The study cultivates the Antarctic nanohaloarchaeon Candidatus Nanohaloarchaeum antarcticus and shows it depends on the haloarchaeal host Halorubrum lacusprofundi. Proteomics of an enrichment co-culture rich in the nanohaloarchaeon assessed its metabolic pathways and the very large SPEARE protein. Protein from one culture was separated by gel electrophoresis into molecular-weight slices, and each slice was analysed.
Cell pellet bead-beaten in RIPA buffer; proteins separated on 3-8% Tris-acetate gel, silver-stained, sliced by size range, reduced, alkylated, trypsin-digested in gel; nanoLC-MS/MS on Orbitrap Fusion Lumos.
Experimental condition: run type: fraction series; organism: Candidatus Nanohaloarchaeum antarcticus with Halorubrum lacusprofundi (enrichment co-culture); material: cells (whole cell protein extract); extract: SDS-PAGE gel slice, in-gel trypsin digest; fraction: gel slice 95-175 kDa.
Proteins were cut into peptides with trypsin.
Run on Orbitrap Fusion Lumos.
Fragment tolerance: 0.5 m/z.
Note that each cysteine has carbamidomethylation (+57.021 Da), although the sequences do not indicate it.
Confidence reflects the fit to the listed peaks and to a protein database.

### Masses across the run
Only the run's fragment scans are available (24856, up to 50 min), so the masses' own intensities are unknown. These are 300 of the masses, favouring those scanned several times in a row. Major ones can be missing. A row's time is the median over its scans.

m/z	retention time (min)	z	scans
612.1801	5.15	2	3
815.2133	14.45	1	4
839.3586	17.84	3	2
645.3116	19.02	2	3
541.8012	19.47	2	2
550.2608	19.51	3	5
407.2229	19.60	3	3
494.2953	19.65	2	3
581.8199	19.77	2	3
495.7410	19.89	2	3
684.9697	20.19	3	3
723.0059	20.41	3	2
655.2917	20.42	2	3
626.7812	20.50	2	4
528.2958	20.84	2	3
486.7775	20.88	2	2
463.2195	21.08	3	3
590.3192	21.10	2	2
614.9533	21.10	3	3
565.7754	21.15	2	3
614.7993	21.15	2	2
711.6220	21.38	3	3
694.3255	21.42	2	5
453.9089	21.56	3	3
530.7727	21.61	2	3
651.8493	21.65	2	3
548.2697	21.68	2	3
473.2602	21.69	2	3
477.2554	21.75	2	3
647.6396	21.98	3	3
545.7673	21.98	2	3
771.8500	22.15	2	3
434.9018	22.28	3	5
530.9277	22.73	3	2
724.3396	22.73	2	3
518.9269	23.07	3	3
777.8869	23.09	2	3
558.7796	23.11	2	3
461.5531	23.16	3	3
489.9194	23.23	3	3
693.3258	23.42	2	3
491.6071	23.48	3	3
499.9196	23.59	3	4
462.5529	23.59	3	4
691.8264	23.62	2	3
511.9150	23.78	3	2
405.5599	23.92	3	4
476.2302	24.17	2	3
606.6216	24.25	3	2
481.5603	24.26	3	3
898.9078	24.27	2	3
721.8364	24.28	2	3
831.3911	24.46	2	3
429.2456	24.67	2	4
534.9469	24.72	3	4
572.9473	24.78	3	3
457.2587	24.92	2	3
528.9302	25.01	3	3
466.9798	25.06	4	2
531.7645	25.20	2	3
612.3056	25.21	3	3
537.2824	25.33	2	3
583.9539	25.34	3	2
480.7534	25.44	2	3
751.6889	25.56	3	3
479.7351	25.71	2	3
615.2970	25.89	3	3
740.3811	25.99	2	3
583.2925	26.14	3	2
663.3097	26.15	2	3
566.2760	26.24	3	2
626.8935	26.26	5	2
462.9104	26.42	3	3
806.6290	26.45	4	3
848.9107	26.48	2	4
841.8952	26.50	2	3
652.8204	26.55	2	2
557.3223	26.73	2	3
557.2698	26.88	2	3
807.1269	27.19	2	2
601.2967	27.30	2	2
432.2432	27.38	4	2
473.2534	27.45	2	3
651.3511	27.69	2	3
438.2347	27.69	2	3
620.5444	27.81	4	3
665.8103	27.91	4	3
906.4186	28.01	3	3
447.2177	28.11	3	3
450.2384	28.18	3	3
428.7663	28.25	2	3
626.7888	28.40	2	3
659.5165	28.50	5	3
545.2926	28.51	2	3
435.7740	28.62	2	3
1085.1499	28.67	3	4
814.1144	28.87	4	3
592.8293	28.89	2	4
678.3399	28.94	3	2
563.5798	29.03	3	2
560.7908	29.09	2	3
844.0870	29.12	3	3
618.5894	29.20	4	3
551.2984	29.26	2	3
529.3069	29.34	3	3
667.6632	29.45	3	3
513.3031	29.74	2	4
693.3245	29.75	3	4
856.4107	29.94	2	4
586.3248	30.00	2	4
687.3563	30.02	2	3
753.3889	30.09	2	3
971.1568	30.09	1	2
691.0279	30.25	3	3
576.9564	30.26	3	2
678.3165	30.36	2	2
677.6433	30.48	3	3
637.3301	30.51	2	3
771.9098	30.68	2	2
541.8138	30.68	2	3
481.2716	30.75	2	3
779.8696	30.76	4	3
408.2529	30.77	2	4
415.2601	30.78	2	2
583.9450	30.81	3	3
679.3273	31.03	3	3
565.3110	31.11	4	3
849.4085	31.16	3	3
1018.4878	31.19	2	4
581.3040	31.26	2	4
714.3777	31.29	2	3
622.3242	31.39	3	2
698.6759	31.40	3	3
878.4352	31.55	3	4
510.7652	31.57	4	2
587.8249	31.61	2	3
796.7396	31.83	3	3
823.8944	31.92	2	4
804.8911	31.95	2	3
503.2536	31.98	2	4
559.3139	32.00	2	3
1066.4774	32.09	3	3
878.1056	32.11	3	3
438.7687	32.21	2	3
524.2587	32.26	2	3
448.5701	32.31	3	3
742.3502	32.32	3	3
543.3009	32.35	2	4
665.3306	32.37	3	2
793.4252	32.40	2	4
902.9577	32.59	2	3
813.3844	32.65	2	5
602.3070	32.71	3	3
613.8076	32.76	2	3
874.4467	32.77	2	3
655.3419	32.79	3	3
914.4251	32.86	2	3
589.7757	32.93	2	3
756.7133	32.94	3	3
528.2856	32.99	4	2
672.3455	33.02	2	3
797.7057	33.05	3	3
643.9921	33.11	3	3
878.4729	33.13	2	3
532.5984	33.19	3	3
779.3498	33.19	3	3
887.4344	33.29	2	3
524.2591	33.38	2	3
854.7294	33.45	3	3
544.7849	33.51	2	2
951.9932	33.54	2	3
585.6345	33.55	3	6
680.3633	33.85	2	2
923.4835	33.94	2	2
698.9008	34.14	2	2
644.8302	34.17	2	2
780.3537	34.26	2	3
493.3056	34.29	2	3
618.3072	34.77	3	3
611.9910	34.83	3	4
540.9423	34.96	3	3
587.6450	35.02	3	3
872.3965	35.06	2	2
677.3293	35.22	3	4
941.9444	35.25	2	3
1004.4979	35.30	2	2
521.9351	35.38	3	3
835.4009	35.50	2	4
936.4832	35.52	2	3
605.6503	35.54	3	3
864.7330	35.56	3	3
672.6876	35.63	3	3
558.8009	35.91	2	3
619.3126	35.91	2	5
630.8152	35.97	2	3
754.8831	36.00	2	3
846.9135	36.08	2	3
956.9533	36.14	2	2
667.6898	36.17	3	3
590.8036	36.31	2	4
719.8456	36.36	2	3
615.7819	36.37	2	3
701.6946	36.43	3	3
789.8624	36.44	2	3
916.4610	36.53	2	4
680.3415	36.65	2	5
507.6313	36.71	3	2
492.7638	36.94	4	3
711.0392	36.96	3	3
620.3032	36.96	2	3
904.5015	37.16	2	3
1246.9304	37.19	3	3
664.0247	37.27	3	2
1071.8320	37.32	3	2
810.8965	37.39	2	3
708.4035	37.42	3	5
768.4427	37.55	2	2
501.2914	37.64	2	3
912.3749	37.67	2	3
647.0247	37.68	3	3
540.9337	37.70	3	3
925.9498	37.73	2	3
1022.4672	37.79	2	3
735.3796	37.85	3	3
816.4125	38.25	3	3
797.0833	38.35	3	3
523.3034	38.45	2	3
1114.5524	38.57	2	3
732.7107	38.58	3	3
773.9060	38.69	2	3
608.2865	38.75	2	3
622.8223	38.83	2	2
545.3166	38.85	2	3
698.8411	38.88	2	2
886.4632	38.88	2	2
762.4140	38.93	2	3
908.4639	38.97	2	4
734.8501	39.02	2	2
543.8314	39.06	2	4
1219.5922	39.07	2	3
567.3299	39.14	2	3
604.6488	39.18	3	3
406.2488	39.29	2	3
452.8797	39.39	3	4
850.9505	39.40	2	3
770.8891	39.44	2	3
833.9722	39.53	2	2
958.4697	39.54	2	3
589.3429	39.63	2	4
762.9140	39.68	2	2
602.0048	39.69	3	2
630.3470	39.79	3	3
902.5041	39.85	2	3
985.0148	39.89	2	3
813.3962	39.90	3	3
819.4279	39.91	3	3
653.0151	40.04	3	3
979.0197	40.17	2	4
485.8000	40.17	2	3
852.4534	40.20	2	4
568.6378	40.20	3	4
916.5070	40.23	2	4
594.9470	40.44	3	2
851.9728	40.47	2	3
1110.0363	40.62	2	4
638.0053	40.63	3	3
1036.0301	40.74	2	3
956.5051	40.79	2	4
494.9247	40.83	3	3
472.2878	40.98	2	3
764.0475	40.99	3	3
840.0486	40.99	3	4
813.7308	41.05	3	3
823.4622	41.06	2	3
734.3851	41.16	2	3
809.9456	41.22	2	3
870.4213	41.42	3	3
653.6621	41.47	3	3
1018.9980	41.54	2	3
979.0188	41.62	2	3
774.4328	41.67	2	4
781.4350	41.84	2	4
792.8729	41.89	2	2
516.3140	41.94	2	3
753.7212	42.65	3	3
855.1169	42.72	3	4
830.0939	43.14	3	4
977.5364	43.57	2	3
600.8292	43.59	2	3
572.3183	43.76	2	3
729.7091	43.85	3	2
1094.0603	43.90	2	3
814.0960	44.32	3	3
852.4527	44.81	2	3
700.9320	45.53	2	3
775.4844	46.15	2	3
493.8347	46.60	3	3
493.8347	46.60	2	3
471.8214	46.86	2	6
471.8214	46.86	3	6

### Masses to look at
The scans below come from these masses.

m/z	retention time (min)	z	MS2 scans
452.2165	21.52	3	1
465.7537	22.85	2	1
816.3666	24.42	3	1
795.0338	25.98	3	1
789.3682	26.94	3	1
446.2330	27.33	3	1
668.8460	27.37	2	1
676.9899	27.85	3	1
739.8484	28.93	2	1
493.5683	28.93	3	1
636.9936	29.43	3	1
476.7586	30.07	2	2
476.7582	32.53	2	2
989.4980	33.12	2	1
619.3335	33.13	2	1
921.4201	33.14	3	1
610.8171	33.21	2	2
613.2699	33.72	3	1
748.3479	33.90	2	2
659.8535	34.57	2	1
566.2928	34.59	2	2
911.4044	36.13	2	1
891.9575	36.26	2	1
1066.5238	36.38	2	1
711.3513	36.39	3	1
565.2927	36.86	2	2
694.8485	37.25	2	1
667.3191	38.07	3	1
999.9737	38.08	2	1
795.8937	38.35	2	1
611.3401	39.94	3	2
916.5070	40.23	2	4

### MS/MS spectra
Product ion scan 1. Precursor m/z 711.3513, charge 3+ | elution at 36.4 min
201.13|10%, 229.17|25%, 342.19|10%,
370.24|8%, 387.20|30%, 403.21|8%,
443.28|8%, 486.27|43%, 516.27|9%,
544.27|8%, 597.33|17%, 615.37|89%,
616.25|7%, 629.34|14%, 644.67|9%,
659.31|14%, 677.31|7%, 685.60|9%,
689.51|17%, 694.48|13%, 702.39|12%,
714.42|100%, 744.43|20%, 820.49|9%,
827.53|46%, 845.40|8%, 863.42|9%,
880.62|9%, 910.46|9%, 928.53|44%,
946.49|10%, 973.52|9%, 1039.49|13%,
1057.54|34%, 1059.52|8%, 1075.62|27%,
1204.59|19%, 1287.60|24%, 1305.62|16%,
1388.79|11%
What it could be:
1. VEITGEDPSEFTLVEVPDR, almost certain
Peak annotations:
  201.13 a2
  229.17 b2
  342.19 b3
  370.24 y3-NH3
  387.20 y3
  443.28 b4
  486.27 y4
  597.33 y5-H2O
  615.37 y5
  616.25 y5 13C
  629.34 b6
  714.42 y6
  744.43 b7
  827.53 y7
  845.40 y15^2
  910.46 b9-H2O or y8-H2O
  928.53 y8
  1039.49 b10-H2O
  1057.54 b10
  1075.62 y9
  1204.59 b11 or y10
  1287.60 b12-H2O
  1305.62 b12
  1388.79 y12

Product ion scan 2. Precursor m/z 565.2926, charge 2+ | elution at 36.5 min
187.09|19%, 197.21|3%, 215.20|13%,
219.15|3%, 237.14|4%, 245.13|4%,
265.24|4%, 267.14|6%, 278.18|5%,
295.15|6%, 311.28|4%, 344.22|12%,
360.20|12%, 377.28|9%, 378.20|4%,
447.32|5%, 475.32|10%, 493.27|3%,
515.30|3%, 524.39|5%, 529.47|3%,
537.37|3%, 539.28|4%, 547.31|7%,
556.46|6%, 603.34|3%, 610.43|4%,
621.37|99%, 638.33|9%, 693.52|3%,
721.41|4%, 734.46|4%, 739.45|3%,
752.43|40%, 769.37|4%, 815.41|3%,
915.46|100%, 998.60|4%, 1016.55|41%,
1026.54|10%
What it could be:
1. LTYMPFVMK, almost certain
Peak annotations:
  187.09 a2
  197.21 b2-H2O
  215.20 b2
  278.18 y2
  311.28 y5^2
  360.20 b3-H2O or y3-NH3
  377.28 y3
  524.39 y4
  556.46 parent-H2O^2
  603.34 y5-H2O
  621.37 y5
  734.46 y6-H2O
  752.43 y6
  915.46 y7
  998.60 y8-H2O
  1016.55 y8

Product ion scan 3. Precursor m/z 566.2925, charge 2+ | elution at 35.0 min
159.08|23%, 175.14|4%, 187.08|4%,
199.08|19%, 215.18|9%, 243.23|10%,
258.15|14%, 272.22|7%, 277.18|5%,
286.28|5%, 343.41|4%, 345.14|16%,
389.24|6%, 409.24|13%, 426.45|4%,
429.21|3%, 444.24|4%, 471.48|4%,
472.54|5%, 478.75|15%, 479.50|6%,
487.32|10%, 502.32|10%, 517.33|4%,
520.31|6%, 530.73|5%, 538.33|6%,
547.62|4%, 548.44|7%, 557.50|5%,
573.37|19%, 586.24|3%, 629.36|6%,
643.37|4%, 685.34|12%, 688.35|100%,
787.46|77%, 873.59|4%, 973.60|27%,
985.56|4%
What it could be:
1. SAWVDALVDR, almost certain
Peak annotations:
  175.14 y1
  272.22 y2-H2O
  345.14 b3
  389.24 y3
  444.24 b4
  487.32 y8^2
  502.32 y4
  557.50 parent-H2O^2
  573.37 y5
  688.35 y6
  787.46 y7
  973.60 y8

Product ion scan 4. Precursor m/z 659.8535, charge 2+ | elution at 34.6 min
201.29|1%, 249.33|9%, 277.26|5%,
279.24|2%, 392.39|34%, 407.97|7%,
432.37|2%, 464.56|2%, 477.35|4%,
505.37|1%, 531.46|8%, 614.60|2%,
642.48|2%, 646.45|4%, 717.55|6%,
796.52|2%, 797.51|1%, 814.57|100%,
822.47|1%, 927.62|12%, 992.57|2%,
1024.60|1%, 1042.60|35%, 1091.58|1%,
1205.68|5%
What it could be:
1. LYDLPADVSLGR, almost certain
Peak annotations:
  249.33 a2
  277.26 b2
  392.39 b3
  407.97 y8^2
  432.37 y4
  464.56 y9^2
  477.35 a4
  505.37 b4
  531.46 y5
  646.45 y6
  717.55 y7
  796.52 y8-H2O
  814.57 y8
  927.62 y9
  1024.60 y10-H2O
  1042.60 y10
  1205.68 y11

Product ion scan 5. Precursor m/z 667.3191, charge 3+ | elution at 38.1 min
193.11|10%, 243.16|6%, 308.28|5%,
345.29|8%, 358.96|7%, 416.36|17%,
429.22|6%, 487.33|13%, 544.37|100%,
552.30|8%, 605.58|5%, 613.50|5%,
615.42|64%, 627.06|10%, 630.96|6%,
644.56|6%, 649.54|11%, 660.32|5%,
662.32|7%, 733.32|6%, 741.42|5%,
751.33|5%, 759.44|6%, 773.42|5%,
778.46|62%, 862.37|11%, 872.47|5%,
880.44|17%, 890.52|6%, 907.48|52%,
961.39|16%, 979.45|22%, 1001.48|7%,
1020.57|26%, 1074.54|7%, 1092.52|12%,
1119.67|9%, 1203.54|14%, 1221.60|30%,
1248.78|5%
What it could be:
1. GYSEDGAAEVLEYAGAAVAR isolated at M+1, almost certain
Peak annotations:
  193.11 a2
  345.29 y3
  416.36 y4
  487.33 y5
  544.37 y6
  552.30 b5
  615.42 y7
  660.32 y13^2
  662.32 b7-H2O
  733.32 b8-H2O
  751.33 b8
  778.46 y8
  862.37 b9-H2O
  880.44 b9
  907.48 y9
  961.39 b10-H2O
  979.45 b10
  1020.57 y10
  1074.54 b11-H2O
  1092.52 b11
  1119.67 y11
  1203.54 b12-H2O
  1221.60 b12
  1248.78 y12

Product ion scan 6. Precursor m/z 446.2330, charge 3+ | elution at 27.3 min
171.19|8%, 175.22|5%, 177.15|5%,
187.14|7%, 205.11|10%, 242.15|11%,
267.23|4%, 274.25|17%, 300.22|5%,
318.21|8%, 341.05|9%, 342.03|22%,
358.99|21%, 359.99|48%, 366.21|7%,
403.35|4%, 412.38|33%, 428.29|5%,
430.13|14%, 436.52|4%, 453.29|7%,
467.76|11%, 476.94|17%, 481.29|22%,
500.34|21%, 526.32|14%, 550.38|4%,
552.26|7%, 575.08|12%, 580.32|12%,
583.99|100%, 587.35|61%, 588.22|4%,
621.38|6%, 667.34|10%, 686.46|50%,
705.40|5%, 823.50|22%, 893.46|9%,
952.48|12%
What it could be:
1. GLDVEHVSPEVR, almost certain
Peak annotations:
  171.19 b2
  175.22 y1
  274.25 y2
  412.38 y7^2
  467.76 b9^2 or y8-H2O^2
  476.94 y8^2
  500.34 y4
  526.32 y9^2
  575.08 y10-H2O^2
  583.99 y10^2
  587.35 y5
  588.22 y5 13C
  686.46 y6
  823.50 y7
  952.48 y8

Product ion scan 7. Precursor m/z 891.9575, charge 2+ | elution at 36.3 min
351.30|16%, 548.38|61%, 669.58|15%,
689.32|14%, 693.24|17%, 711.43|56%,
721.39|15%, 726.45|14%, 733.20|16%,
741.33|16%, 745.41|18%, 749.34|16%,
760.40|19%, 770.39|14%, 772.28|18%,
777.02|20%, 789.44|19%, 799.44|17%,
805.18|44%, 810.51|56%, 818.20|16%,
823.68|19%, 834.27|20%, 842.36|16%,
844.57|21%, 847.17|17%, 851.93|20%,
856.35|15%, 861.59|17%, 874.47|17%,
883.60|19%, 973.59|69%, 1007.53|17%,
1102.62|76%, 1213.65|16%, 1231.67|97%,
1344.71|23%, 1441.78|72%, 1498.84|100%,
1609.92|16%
What it could be:
1. GVQGPIEEYVYPIYR, almost certain
Peak annotations:
  548.38 y4
  711.43 y5
  721.39 y11^2
  805.18 y13-H2O^2
  810.51 y6
  973.59 y7
  1102.62 y8
  1213.65 y9-H2O
  1231.67 y9
  1344.71 y10
  1441.78 y11
  1498.84 y12
  1609.92 y13-NH3

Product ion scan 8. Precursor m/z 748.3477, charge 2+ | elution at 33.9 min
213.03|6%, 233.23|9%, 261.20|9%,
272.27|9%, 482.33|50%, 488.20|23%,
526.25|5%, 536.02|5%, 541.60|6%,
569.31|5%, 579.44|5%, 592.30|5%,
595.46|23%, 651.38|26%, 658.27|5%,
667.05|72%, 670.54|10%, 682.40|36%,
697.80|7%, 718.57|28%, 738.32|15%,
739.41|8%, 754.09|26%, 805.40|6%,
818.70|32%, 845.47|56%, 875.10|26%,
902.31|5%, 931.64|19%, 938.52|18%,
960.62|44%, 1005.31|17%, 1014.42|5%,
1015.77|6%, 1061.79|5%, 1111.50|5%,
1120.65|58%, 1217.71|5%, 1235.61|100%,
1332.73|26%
What it could be:
1. YPDCDYSLPLPR, almost certain
Peak annotations:
  233.23 a2
  261.20 b2
  272.27 y2
  482.33 y4
  595.46 y5
  651.38 b5
  667.05 y11^2
  682.40 y6
  845.47 y7
  960.62 y8
  1014.42 b8
  1111.50 b9
  1120.65 y9
  1217.71 y10-H2O
  1235.61 y10
  1332.73 y11

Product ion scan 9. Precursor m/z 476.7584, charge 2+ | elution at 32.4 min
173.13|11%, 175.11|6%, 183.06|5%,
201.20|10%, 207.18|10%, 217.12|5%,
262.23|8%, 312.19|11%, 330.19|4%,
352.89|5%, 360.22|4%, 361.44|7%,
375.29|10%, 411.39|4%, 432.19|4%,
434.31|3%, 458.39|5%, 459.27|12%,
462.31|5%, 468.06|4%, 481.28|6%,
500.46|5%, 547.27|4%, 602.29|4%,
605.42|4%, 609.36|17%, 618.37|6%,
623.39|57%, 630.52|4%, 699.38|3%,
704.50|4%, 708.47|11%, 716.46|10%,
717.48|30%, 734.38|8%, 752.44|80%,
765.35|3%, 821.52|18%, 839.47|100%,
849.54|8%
What it could be:
1. LSEFTLSR, almost certain
Peak annotations:
  173.13 a2
  175.11 y1
  183.06 b2-H2O
  201.20 b2
  262.23 y2
  312.19 b3-H2O
  330.19 b3
  375.29 y3
  458.39 y4-H2O
  459.27 b4-H2O or y4-NH3
  605.42 y5-H2O
  623.39 y5
  734.38 y6-H2O
  752.44 y6
  821.52 y7-H2O
  839.47 y7

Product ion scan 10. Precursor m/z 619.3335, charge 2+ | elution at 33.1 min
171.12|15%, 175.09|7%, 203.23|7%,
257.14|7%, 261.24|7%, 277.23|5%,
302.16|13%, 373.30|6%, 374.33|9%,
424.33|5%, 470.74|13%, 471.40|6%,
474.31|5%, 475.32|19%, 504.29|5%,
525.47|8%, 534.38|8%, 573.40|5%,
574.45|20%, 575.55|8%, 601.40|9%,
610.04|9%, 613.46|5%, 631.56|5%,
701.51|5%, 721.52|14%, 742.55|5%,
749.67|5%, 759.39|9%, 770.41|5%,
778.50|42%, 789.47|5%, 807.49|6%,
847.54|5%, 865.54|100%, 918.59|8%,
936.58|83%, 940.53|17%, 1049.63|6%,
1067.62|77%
What it could be:
1. AVMASGFVTLGGK, almost certain
Peak annotations:
  171.12 b2
  261.24 y3
  302.16 b3
  373.30 b4
  374.33 y4
  424.33 y9-H2O^2
  475.32 y5
  525.47 y11-H2O^2
  534.38 y11^2
  574.45 y6
  575.55 y6 13C
  721.52 y7
  778.50 y8
  847.54 y9-H2O
  865.54 y9
  918.59 y10-H2O
  936.58 y10
  1049.63 y11-H2O
  1067.62 y11

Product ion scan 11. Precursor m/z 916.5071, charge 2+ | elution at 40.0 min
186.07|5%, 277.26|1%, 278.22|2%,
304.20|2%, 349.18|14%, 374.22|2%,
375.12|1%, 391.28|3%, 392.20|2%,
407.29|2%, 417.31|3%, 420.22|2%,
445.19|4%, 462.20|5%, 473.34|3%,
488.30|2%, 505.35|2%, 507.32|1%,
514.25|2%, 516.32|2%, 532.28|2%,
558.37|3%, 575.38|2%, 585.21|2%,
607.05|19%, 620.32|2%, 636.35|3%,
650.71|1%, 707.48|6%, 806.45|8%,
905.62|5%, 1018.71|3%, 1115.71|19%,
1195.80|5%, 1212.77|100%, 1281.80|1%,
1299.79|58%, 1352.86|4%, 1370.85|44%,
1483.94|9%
What it could be:
1. ANYLASPPLVVAYGLAGR, almost certain
Peak annotations:
  186.07 b2
  349.18 b3
  445.19 b4-NH3
  462.20 b4
  473.34 y5
  505.35 a5
  516.32 b5-NH3
  558.37 y11^2
  607.05 y12^2
  620.32 b6
  636.35 y6
  707.48 y7
  806.45 y8
  905.62 y9
  1018.71 y10
  1115.71 y11
  1195.80 y12-NH3
  1212.77 y12
  1281.80 y13-H2O
  1299.79 y13
  1352.86 y14-H2O
  1370.85 y14
  1483.94 y15

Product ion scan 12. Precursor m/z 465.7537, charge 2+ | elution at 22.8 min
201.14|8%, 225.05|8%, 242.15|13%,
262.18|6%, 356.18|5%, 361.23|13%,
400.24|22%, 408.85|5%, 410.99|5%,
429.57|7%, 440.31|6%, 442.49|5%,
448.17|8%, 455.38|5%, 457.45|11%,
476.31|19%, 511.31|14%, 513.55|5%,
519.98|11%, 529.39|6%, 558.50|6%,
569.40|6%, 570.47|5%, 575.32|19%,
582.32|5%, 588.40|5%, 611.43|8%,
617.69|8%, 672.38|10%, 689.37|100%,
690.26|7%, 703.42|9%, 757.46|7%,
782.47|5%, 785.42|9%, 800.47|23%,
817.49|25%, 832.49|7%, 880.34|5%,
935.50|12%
What it could be:
1. IQNVDVSR, almost certain
Peak annotations:
  225.05 b2-NH3
  242.15 b2
  262.18 y2
  356.18 b3
  361.23 y3
  400.24 y7-H2O^2
  455.38 b4
  476.31 y4
  575.32 y5
  672.38 y6-NH3
  689.37 y6
  690.26 y6 13C
  800.47 y7-NH3
  817.49 y7

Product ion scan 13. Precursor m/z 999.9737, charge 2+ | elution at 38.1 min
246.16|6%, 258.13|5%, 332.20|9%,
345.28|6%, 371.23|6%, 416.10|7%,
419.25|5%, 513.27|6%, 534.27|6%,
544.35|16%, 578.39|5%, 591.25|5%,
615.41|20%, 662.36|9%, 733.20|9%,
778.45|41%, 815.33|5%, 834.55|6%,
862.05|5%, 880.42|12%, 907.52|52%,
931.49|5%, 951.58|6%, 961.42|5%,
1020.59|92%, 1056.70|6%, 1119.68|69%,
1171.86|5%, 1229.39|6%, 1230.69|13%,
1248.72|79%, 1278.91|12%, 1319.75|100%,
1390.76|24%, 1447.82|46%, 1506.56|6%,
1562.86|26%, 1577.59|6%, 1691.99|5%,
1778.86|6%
What it could be:
1. GYSEDGAAEVLEYAGAAVAR, almost certain
Peak annotations:
  246.16 y2
  345.28 y3
  419.25 b4-H2O
  534.27 b5-H2O
  544.35 y6
  591.25 b6-H2O
  615.41 y7
  662.36 b7-H2O
  733.20 b8-H2O
  778.45 y8
  880.42 b9
  907.52 y9
  951.58 a10
  961.42 b10-H2O
  1020.59 y10
  1119.68 y11
  1230.69 y12-H2O
  1248.72 y12
  1319.75 y13
  1390.76 y14
  1447.82 y15
  1562.86 y16
  1691.99 y17
  1778.86 y18

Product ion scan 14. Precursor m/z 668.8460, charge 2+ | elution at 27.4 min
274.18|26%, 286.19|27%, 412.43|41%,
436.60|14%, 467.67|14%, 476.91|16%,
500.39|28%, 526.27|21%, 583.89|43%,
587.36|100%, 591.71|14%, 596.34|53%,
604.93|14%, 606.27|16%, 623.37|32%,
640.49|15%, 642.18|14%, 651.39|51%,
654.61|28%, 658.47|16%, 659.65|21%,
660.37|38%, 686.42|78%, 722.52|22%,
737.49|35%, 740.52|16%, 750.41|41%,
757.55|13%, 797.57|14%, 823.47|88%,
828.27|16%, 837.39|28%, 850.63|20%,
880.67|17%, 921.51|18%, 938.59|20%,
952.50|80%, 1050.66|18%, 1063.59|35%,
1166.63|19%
The same neutral mass as scan 6, in a different charge state and at about the same time. Shared peaks include that scan's y5, y6, y7, y7^2, y8, y8^2, y9^2 and y10^2.
What it could be:
1. GLDVEHVSPEVR, almost certain
Peak annotations:
  274.18 y2
  286.19 b3
  412.43 y7^2
  476.91 y8^2
  500.39 y4
  526.27 y9^2
  583.89 y10^2
  587.36 y5
  640.49 y11^2
  651.39 b6
  686.42 y6
  750.41 b7
  823.47 y7
  837.39 b8
  952.50 y8
  1063.59 b10
  1166.63 y10

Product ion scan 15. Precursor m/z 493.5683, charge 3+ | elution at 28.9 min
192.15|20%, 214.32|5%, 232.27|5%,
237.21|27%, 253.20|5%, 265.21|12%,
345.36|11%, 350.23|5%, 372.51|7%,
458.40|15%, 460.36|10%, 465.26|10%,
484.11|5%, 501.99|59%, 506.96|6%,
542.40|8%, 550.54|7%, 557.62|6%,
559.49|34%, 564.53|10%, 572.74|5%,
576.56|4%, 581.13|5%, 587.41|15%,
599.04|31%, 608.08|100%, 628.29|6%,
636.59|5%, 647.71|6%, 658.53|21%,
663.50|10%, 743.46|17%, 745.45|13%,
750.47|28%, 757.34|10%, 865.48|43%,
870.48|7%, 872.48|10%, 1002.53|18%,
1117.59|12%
What it could be:
1. YTPDHDYELLGR, almost certain
Peak annotations:
  214.32 y2-H2O
  232.27 y2
  237.21 a2
  265.21 b2
  345.36 y3
  458.40 y4
  501.99 y8^2
  550.54 y9-H2O^2
  559.49 y9^2
  587.41 y5
  599.04 y10-H2O^2
  608.08 y10^2
  658.53 y11^2
  750.47 y6
  865.48 y7
  1002.53 y8
  1117.59 y9

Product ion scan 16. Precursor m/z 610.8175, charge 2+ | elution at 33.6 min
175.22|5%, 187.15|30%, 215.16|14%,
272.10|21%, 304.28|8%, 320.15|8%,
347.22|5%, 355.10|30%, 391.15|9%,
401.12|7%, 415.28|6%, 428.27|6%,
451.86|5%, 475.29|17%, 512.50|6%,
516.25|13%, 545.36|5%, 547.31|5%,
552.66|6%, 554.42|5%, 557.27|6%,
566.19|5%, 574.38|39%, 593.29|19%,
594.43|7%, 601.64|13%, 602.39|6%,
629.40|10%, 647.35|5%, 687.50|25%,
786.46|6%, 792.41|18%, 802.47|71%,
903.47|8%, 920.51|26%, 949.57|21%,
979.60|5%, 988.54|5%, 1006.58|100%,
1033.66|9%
What it could be:
1. DVGFDIVQTAR, almost certain
Peak annotations:
  175.22 y1
  187.15 a2
  215.16 b2
  272.10 b3
  347.22 y3
  391.15 a4
  401.12 b4-H2O
  475.29 y4
  516.25 b5-H2O
  557.27 y5-NH3
  574.38 y5
  601.64 parent-H2O^2
  629.40 b6-H2O
  647.35 b6
  687.50 y6
  802.47 y7
  949.57 y8
  988.54 y9-H2O
  1006.58 y9

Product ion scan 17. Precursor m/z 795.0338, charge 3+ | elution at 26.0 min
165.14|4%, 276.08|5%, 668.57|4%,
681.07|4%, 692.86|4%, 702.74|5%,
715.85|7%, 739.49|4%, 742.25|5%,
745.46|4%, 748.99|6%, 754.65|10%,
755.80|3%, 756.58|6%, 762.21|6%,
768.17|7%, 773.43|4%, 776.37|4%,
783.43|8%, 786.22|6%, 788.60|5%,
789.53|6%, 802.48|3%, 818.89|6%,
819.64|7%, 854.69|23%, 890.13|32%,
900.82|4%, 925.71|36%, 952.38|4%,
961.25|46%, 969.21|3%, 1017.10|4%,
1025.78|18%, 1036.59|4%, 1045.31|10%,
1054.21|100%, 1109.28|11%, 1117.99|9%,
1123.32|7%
What it could be:
1. M(ox)QGEAAAATAERDETSAELASTR isolated at M+1, almost certain
Peak annotations:
  668.57 y12^2
  854.69 y16^2
  890.13 y17^2
  925.71 y18^2
  961.25 y19^2
  1025.78 y20^2
  1054.21 y21^2 or b21^2
  1109.28 y22-H2O^2
  1117.99 y22^2

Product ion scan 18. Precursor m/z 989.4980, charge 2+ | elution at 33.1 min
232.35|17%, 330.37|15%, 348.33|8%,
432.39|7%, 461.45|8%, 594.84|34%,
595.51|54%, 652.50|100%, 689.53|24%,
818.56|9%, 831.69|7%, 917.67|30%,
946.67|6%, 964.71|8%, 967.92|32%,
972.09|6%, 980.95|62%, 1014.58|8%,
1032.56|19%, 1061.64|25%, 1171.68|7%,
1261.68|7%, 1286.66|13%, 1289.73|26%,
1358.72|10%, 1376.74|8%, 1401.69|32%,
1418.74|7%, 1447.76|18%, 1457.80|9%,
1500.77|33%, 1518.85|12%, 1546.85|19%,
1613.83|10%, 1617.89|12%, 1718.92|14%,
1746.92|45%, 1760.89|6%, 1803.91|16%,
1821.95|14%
What it could be:
1. VTFIVDDRDVESAVAEGR, almost certain
Peak annotations:
  232.35 y2
  330.37 b3-H2O
  348.33 b3
  432.39 y4
  461.45 b4
  594.84 y11^2
  652.50 y12^2
  689.53 y7
  818.56 y8
  917.67 y9
  946.67 b8
  980.95 parent-H2O^2
  1014.58 y10-H2O
  1032.56 y10
  1061.64 b9
  1171.68 y11-NH3
  1261.68 a11
  1286.66 y12-NH3
  1289.73 b11
  1358.72 b12-H2O
  1376.74 b12
  1401.69 y13-NH3
  1418.74 y13
  1447.76 b13
  1500.77 y14-NH3
  1518.85 a14
  1546.85 b14
  1613.83 y15-NH3
  1617.89 b15
  1718.92 a16
  1746.92 b16
  1760.89 y16-NH3
  1803.91 b17

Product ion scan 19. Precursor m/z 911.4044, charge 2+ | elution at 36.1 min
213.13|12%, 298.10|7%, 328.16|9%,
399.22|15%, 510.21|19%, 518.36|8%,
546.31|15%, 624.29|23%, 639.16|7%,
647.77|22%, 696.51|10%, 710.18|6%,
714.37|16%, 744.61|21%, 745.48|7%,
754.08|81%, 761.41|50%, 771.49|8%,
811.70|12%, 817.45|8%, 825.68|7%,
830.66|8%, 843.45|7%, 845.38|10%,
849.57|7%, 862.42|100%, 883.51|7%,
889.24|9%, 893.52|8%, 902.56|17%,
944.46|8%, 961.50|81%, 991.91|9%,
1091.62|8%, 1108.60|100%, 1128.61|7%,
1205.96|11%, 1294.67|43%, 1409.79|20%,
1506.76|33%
What it could be:
1. EADPDWFVTHNFMGR, almost certain
Peak annotations:
  298.10 b3-H2O
  510.21 b5-H2O or y4
  624.29 y5
  647.77 y10^2 or b11-H2O^2
  696.51 y11-H2O^2 or b6-H2O
  714.37 b6
  754.08 y12^2
  761.41 y6
  811.70 y13^2
  843.45 b7-H2O
  845.38 y7-NH3
  862.42 y7
  902.56 parent-H2O^2
  944.46 y8-NH3
  961.50 y8
  1091.62 y9-NH3
  1108.60 y9
  1294.67 y10
  1409.79 y11
  1506.76 y12

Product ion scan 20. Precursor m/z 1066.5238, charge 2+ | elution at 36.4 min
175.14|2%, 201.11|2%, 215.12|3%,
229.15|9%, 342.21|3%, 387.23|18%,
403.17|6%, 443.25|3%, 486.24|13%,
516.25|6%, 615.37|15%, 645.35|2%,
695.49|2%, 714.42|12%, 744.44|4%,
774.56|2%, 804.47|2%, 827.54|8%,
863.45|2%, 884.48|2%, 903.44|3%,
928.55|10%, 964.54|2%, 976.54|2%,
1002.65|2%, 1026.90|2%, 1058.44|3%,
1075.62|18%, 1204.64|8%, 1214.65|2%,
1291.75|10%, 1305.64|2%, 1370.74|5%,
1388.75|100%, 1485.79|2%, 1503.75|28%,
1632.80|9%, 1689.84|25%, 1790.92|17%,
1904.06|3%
The same neutral mass as scan 1, in a different charge state and at about the same time. Recurring here: that scan's y3, y4, y5, y6, y7, y8, y9 and y12.
What it could be:
1. VEITGEDPSEFTLVEVPDR, almost certain
Peak annotations:
  175.14 y1
  201.11 a2
  229.15 b2
  342.21 b3
  387.23 y3
  443.25 b4
  486.24 y4
  615.37 y5
  714.42 y6
  744.44 b7
  827.54 y7
  928.55 y8
  1075.62 y9
  1291.75 y11
  1305.64 b12
  1370.74 y12-H2O
  1388.75 y12
  1485.79 y13-H2O
  1503.75 y13
  1632.80 y14
  1689.84 y15
  1790.92 y16
  1904.06 y17

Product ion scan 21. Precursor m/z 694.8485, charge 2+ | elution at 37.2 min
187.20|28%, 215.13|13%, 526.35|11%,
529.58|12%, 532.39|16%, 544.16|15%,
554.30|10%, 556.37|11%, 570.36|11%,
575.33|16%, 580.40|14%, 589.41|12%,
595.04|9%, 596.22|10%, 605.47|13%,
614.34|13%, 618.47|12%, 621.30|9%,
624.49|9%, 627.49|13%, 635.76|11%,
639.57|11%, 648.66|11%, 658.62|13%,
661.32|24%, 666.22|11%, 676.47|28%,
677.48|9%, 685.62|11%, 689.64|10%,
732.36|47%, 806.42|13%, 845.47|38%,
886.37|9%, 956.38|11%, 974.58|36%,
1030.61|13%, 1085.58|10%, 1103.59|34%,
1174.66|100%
What it could be:
1. TLAEELAELEDR, almost certain
Peak annotations:
  187.20 a2
  215.13 b2
  526.35 b5-H2O
  532.39 y4
  544.16 b5
  661.32 y5
  732.36 y6
  845.47 y7
  974.58 y8
  1085.58 y9-H2O
  1103.59 y9
  1174.66 y10

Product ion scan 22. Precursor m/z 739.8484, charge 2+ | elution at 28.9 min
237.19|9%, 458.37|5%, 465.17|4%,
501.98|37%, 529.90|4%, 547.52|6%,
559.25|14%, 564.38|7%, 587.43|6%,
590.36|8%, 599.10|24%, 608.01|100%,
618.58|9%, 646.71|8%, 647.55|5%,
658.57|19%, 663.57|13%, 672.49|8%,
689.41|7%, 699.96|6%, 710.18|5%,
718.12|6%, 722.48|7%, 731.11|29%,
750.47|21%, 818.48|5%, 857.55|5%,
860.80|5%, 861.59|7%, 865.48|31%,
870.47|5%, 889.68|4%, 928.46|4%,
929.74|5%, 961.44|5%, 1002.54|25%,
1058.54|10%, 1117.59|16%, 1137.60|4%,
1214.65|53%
The same neutral mass as scan 15, in a different charge state and at about the same time. The peaks in common include scan 15's y6, y7, y8, y8^2, y9, y9^2, y10^2 and y11^2.
What it could be:
1. YTPDHDYELLGR, almost certain
Peak annotations:
  237.19 a2
  458.37 y4
  501.98 y8^2
  559.25 y9^2
  587.43 y5
  599.10 y10-H2O^2
  608.01 y10^2
  658.57 y11^2
  731.11 parent-H2O^2
  750.47 y6
  865.48 y7
  1002.54 y8
  1117.59 y9
  1214.65 y10

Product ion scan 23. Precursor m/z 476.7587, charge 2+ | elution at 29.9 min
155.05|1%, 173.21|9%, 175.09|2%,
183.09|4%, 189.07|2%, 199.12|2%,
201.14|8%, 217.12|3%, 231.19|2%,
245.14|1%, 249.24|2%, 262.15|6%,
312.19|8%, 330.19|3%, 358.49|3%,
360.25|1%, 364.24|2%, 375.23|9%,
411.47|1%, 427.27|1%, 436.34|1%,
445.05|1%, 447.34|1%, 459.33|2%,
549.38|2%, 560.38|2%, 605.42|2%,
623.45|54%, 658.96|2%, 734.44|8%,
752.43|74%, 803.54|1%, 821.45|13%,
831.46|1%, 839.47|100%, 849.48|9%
Same precursor as scan 9, but 2 min earlier. Shared peaks include scan 9's b2, b3, y1, y2, y3, y5, y6 and y7.
What it could be:
1. LSEFTLSR, almost certain
Peak annotations:
  173.21 a2
  175.09 y1
  183.09 b2-H2O
  201.14 b2
  262.15 y2
  312.19 b3-H2O
  330.19 b3
  375.23 y3
  605.42 y5-H2O
  623.45 y5
  734.44 y6-H2O
  752.43 y6
  821.45 y7-H2O
  839.47 y7

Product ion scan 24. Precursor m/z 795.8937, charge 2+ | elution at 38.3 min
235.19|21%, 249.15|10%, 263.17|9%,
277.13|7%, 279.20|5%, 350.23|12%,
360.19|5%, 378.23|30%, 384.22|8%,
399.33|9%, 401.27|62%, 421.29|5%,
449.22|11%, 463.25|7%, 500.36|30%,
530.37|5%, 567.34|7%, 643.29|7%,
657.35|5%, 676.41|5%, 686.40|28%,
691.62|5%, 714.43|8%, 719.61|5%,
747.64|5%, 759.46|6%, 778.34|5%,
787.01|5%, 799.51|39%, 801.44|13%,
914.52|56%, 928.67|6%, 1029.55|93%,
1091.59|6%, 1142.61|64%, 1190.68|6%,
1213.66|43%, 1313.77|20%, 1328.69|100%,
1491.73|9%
What it could be:
1. VYDALDDLWVPER, almost certain
Peak annotations:
  235.19 a2
  263.17 b2
  350.23 a3
  360.19 b3-H2O
  378.23 b3
  384.22 y3-NH3
  401.27 y3
  421.29 a4
  449.22 b4
  500.36 y4
  686.40 y5
  787.01 parent-H2O^2
  799.51 y6
  914.52 y7
  1029.55 y8
  1091.59 b9
  1142.61 y9
  1190.68 b10
  1213.66 y10
  1328.69 y11
  1491.73 y12

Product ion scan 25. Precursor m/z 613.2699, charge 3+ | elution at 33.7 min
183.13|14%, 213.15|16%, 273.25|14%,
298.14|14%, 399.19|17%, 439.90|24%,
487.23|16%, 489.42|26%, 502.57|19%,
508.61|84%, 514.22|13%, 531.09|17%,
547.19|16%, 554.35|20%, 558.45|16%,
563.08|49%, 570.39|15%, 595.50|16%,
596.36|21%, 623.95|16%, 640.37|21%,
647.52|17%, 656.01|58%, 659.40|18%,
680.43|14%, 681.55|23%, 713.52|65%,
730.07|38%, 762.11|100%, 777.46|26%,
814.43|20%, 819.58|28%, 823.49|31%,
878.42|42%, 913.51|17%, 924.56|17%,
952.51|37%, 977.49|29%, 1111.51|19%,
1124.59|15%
Against scan 19, this peptide measures about 15.99 Da heavier. Shifted by that mass: scan 19's y5 to 640.37, y6 to 777.46, y7 to 878.42, y8 to 977.49, y9 to 1124.59.
What it could be:
1. EADPDWFVTHNFM(ox)GR, almost certain
Peak annotations:
  183.13 b2-H2O
  298.14 b3-H2O
  439.90 y7^2
  489.42 y8^2
  508.61 y12^3
  531.09 b9^2
  563.08 y9^2
  570.39 y14^3
  640.37 y5
  656.01 y10^2
  713.52 y11^2
  730.07 b12^2
  762.11 y12^2
  777.46 y6
  819.58 y13^2
  823.49 b14-H2O^2
  878.42 y7
  977.49 y8
  1124.59 y9

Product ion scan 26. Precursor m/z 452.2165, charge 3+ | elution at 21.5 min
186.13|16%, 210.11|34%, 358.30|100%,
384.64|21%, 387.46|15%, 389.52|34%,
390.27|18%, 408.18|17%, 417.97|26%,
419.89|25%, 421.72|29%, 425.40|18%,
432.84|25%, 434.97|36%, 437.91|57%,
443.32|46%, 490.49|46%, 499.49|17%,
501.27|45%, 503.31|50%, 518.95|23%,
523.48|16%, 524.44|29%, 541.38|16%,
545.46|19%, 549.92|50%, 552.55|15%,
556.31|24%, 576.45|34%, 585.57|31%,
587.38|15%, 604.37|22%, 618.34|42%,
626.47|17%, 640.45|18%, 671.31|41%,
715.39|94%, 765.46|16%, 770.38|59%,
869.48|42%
What it could be:
1. GGAATQVVDHEDR, highly likely
Peak annotations:
  186.13 b3
  210.11 y3^2
  358.30 b5
  499.49 y8^2
  524.44 b11-H2O^2
  549.92 y9^2
  556.31 y4
  585.57 y10^2
  640.45 y12-H2O^2
  671.31 y5
  770.38 y6
  869.48 y7

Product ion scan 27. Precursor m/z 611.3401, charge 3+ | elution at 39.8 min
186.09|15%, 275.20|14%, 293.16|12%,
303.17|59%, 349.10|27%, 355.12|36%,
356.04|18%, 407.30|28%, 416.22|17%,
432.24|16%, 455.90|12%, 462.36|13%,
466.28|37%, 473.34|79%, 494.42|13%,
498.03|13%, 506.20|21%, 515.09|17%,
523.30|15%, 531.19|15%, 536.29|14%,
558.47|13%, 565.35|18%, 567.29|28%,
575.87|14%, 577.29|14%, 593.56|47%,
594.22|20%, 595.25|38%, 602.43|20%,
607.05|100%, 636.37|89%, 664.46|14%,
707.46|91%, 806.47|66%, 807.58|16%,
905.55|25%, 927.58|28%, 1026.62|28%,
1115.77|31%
The same neutral mass as scan 11, at another charge and at about the same time. Shared peaks include that scan's y5, y6, y7, y8, y9, y11, y11^2 and y12^2.
What it could be:
1. ANYLASPPLVVAYGLAGR, almost certain
Peak annotations:
  186.09 b2
  303.17 y3
  349.10 b3
  416.22 y4
  462.36 b4
  473.34 y5
  558.47 y11^2
  607.05 y12^2
  636.37 y6
  707.46 y7
  806.47 y8
  807.58 y8 13C
  905.55 y9
  927.58 b9
  1026.62 b10
  1115.77 y11

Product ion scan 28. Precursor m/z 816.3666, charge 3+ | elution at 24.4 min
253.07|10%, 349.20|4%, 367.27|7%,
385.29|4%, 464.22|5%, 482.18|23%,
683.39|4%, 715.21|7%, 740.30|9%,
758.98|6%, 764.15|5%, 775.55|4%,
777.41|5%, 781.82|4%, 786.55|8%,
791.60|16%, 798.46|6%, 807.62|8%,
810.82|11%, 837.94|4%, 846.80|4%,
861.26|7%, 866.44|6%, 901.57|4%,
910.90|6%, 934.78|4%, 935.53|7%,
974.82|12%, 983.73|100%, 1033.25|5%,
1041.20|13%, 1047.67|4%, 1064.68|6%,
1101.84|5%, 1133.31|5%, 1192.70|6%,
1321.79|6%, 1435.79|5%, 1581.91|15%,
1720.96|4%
What it could be:
1. NDHDPGTEPYEQYDRQQGAVK, almost certain
Peak annotations:
  349.20 b3-H2O
  367.27 b3
  464.22 b4-H2O
  482.18 b4
  683.39 b12-H2O^2
  740.30 y19^3
  786.55 y7
  791.60 y13^2
  810.82 parent-H2O^3
  866.44 b8
  901.57 y8
  974.82 y17-H2O^2
  983.73 y17^2
  1041.20 y18^2
  1047.67 y9-NH3
  1064.68 y9
  1101.84 b19^2
  1192.70 y10
  1321.79 y11
  1581.91 y13

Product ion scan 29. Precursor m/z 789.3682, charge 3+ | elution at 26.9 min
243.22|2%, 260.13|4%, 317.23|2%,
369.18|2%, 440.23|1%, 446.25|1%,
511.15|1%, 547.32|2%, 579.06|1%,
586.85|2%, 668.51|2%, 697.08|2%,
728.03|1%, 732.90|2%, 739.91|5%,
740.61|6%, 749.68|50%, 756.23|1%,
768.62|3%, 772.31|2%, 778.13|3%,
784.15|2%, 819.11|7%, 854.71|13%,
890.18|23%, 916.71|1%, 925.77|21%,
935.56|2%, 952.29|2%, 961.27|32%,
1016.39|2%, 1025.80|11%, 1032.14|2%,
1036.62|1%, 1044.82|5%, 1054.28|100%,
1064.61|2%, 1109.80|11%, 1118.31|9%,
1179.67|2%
What it could be:
1. MQGEAAAATAERDETSAELASTR, almost certain
Peak annotations:
  260.13 b2
  317.23 b3
  768.62 y14^2
  819.11 y15^2
  854.71 y16^2
  890.18 y17^2
  925.77 y18^2
  961.27 y19^2
  1025.80 y20^2
  1054.28 y21^2
  1118.31 y22^2
  1179.67 y11

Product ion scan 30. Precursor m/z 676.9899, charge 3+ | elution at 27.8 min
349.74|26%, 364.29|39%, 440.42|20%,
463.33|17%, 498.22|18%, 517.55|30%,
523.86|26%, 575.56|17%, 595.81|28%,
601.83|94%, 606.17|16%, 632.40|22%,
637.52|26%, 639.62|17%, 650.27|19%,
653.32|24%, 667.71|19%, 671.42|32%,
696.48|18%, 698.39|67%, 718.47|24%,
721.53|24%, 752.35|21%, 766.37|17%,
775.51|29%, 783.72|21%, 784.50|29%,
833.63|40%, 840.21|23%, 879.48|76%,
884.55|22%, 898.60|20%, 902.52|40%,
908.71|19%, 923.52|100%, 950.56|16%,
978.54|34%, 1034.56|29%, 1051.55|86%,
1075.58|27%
What it could be:
1. SFNNFLDRGMQEVVDEK isolated at M+1, less likely
Peak annotations:
  463.33 b4
  498.22 b8^2
  517.55 b9-H2O^2 or y9^2
  595.81 y10^2
  653.32 y11^2
  718.47 y6
  783.72 y13^2
  1034.56 y9
  1051.55 b9

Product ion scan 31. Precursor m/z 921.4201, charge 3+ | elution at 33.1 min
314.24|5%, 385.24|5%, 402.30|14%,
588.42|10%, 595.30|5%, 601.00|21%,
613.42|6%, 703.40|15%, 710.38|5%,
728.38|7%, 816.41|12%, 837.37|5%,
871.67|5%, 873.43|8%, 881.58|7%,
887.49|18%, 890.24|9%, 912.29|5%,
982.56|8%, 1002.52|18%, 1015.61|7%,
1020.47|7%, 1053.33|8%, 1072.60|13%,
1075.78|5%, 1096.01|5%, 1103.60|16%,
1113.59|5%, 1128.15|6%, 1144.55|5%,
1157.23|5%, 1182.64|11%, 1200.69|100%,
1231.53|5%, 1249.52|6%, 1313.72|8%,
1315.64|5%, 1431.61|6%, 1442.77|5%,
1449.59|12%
What it could be:
1. TGSGFYDYEN(deam)GGAEIPTDAIDADVRK, highly likely
Peak annotations:
  385.24 y3-NH3
  402.30 y3
  588.42 y5
  595.30 b6-H2O
  601.00 y11^2
  613.42 b6
  703.40 y6
  710.38 b7-H2O
  728.38 b7
  816.41 y7
  873.43 b8-H2O
  887.49 y8
  1002.52 y9
  1020.47 b9
  1075.78 y20^2
  1103.60 y10
  1157.23 y21^2
  1182.64 y11-H2O
  1200.69 y11
  1231.53 b12-H2O
  1249.52 b12
  1313.72 y12
  1431.61 b14-H2O
  1442.77 y13
  1449.59 b14

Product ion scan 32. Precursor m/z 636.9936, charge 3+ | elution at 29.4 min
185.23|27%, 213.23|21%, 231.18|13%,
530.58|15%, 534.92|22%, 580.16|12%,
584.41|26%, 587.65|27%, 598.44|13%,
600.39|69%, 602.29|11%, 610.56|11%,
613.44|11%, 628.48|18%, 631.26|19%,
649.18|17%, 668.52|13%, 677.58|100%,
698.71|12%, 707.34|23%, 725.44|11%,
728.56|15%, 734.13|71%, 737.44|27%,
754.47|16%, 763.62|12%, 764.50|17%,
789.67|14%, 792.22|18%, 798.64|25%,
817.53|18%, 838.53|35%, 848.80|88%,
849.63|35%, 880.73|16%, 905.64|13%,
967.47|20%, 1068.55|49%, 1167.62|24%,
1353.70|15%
What it could be:
1. VLTELGEVTETHPGEAAR, almost certain
Peak annotations:
  185.23 a2
  213.23 b2
  534.92 y10^2
  584.41 y11^2
  600.39 y6
  613.44 b6
  631.26 parent-H2O^3
  649.18 y12^2
  668.52 y13-H2O^2
  677.58 y13^2
  734.13 y14^2
  737.44 y7
  789.67 y15-H2O^2
  798.64 y15^2
  838.53 y8
  848.80 y16^2
  905.64 y17^2
  967.47 y9
  1068.55 y10
  1167.62 y11
  1353.70 y13

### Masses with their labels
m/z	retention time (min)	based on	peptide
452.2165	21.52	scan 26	GGAATQVVDHEDR
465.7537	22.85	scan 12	IQNVDVSR
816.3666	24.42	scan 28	NDHDPGTEPYEQYDRQQGAVK
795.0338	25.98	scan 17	M(ox)QGEAAAATAERDETSAELASTR isolated at M+1
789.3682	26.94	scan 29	MQGEAAAATAERDETSAELASTR
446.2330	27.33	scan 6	GLDVEHVSPEVR
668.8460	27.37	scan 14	GLDVEHVSPEVR
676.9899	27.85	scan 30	SFNNFLDRGMQEVVDEK isolated at M+1 (only a guess)
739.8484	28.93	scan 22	YTPDHDYELLGR
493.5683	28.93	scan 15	YTPDHDYELLGR
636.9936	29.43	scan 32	VLTELGEVTETHPGEAAR
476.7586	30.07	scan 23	LSEFTLSR
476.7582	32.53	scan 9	LSEFTLSR
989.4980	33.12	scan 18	VTFIVDDRDVESAVAEGR
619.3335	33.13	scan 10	AVMASGFVTLGGK
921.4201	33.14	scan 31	TGSGFYDYEN(deam)GGAEIPTDAIDADVRK
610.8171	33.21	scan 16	DVGFDIVQTAR
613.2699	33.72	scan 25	EADPDWFVTHNFM(ox)GR
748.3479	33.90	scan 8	YPDCDYSLPLPR
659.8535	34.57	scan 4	LYDLPADVSLGR
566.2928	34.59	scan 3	SAWVDALVDR
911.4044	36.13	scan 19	EADPDWFVTHNFMGR
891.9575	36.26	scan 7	GVQGPIEEYVYPIYR
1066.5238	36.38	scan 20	VEITGEDPSEFTLVEVPDR
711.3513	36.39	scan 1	VEITGEDPSEFTLVEVPDR
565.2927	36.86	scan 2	LTYMPFVMK
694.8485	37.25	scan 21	TLAEELAELEDR
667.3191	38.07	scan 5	GYSEDGAAEVLEYAGAAVAR isolated at M+1
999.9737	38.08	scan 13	GYSEDGAAEVLEYAGAAVAR
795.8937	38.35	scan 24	VYDALDDLWVPER
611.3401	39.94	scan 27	ANYLASPPLVVAYGLAGR
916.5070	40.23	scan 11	ANYLASPPLVVAYGLAGR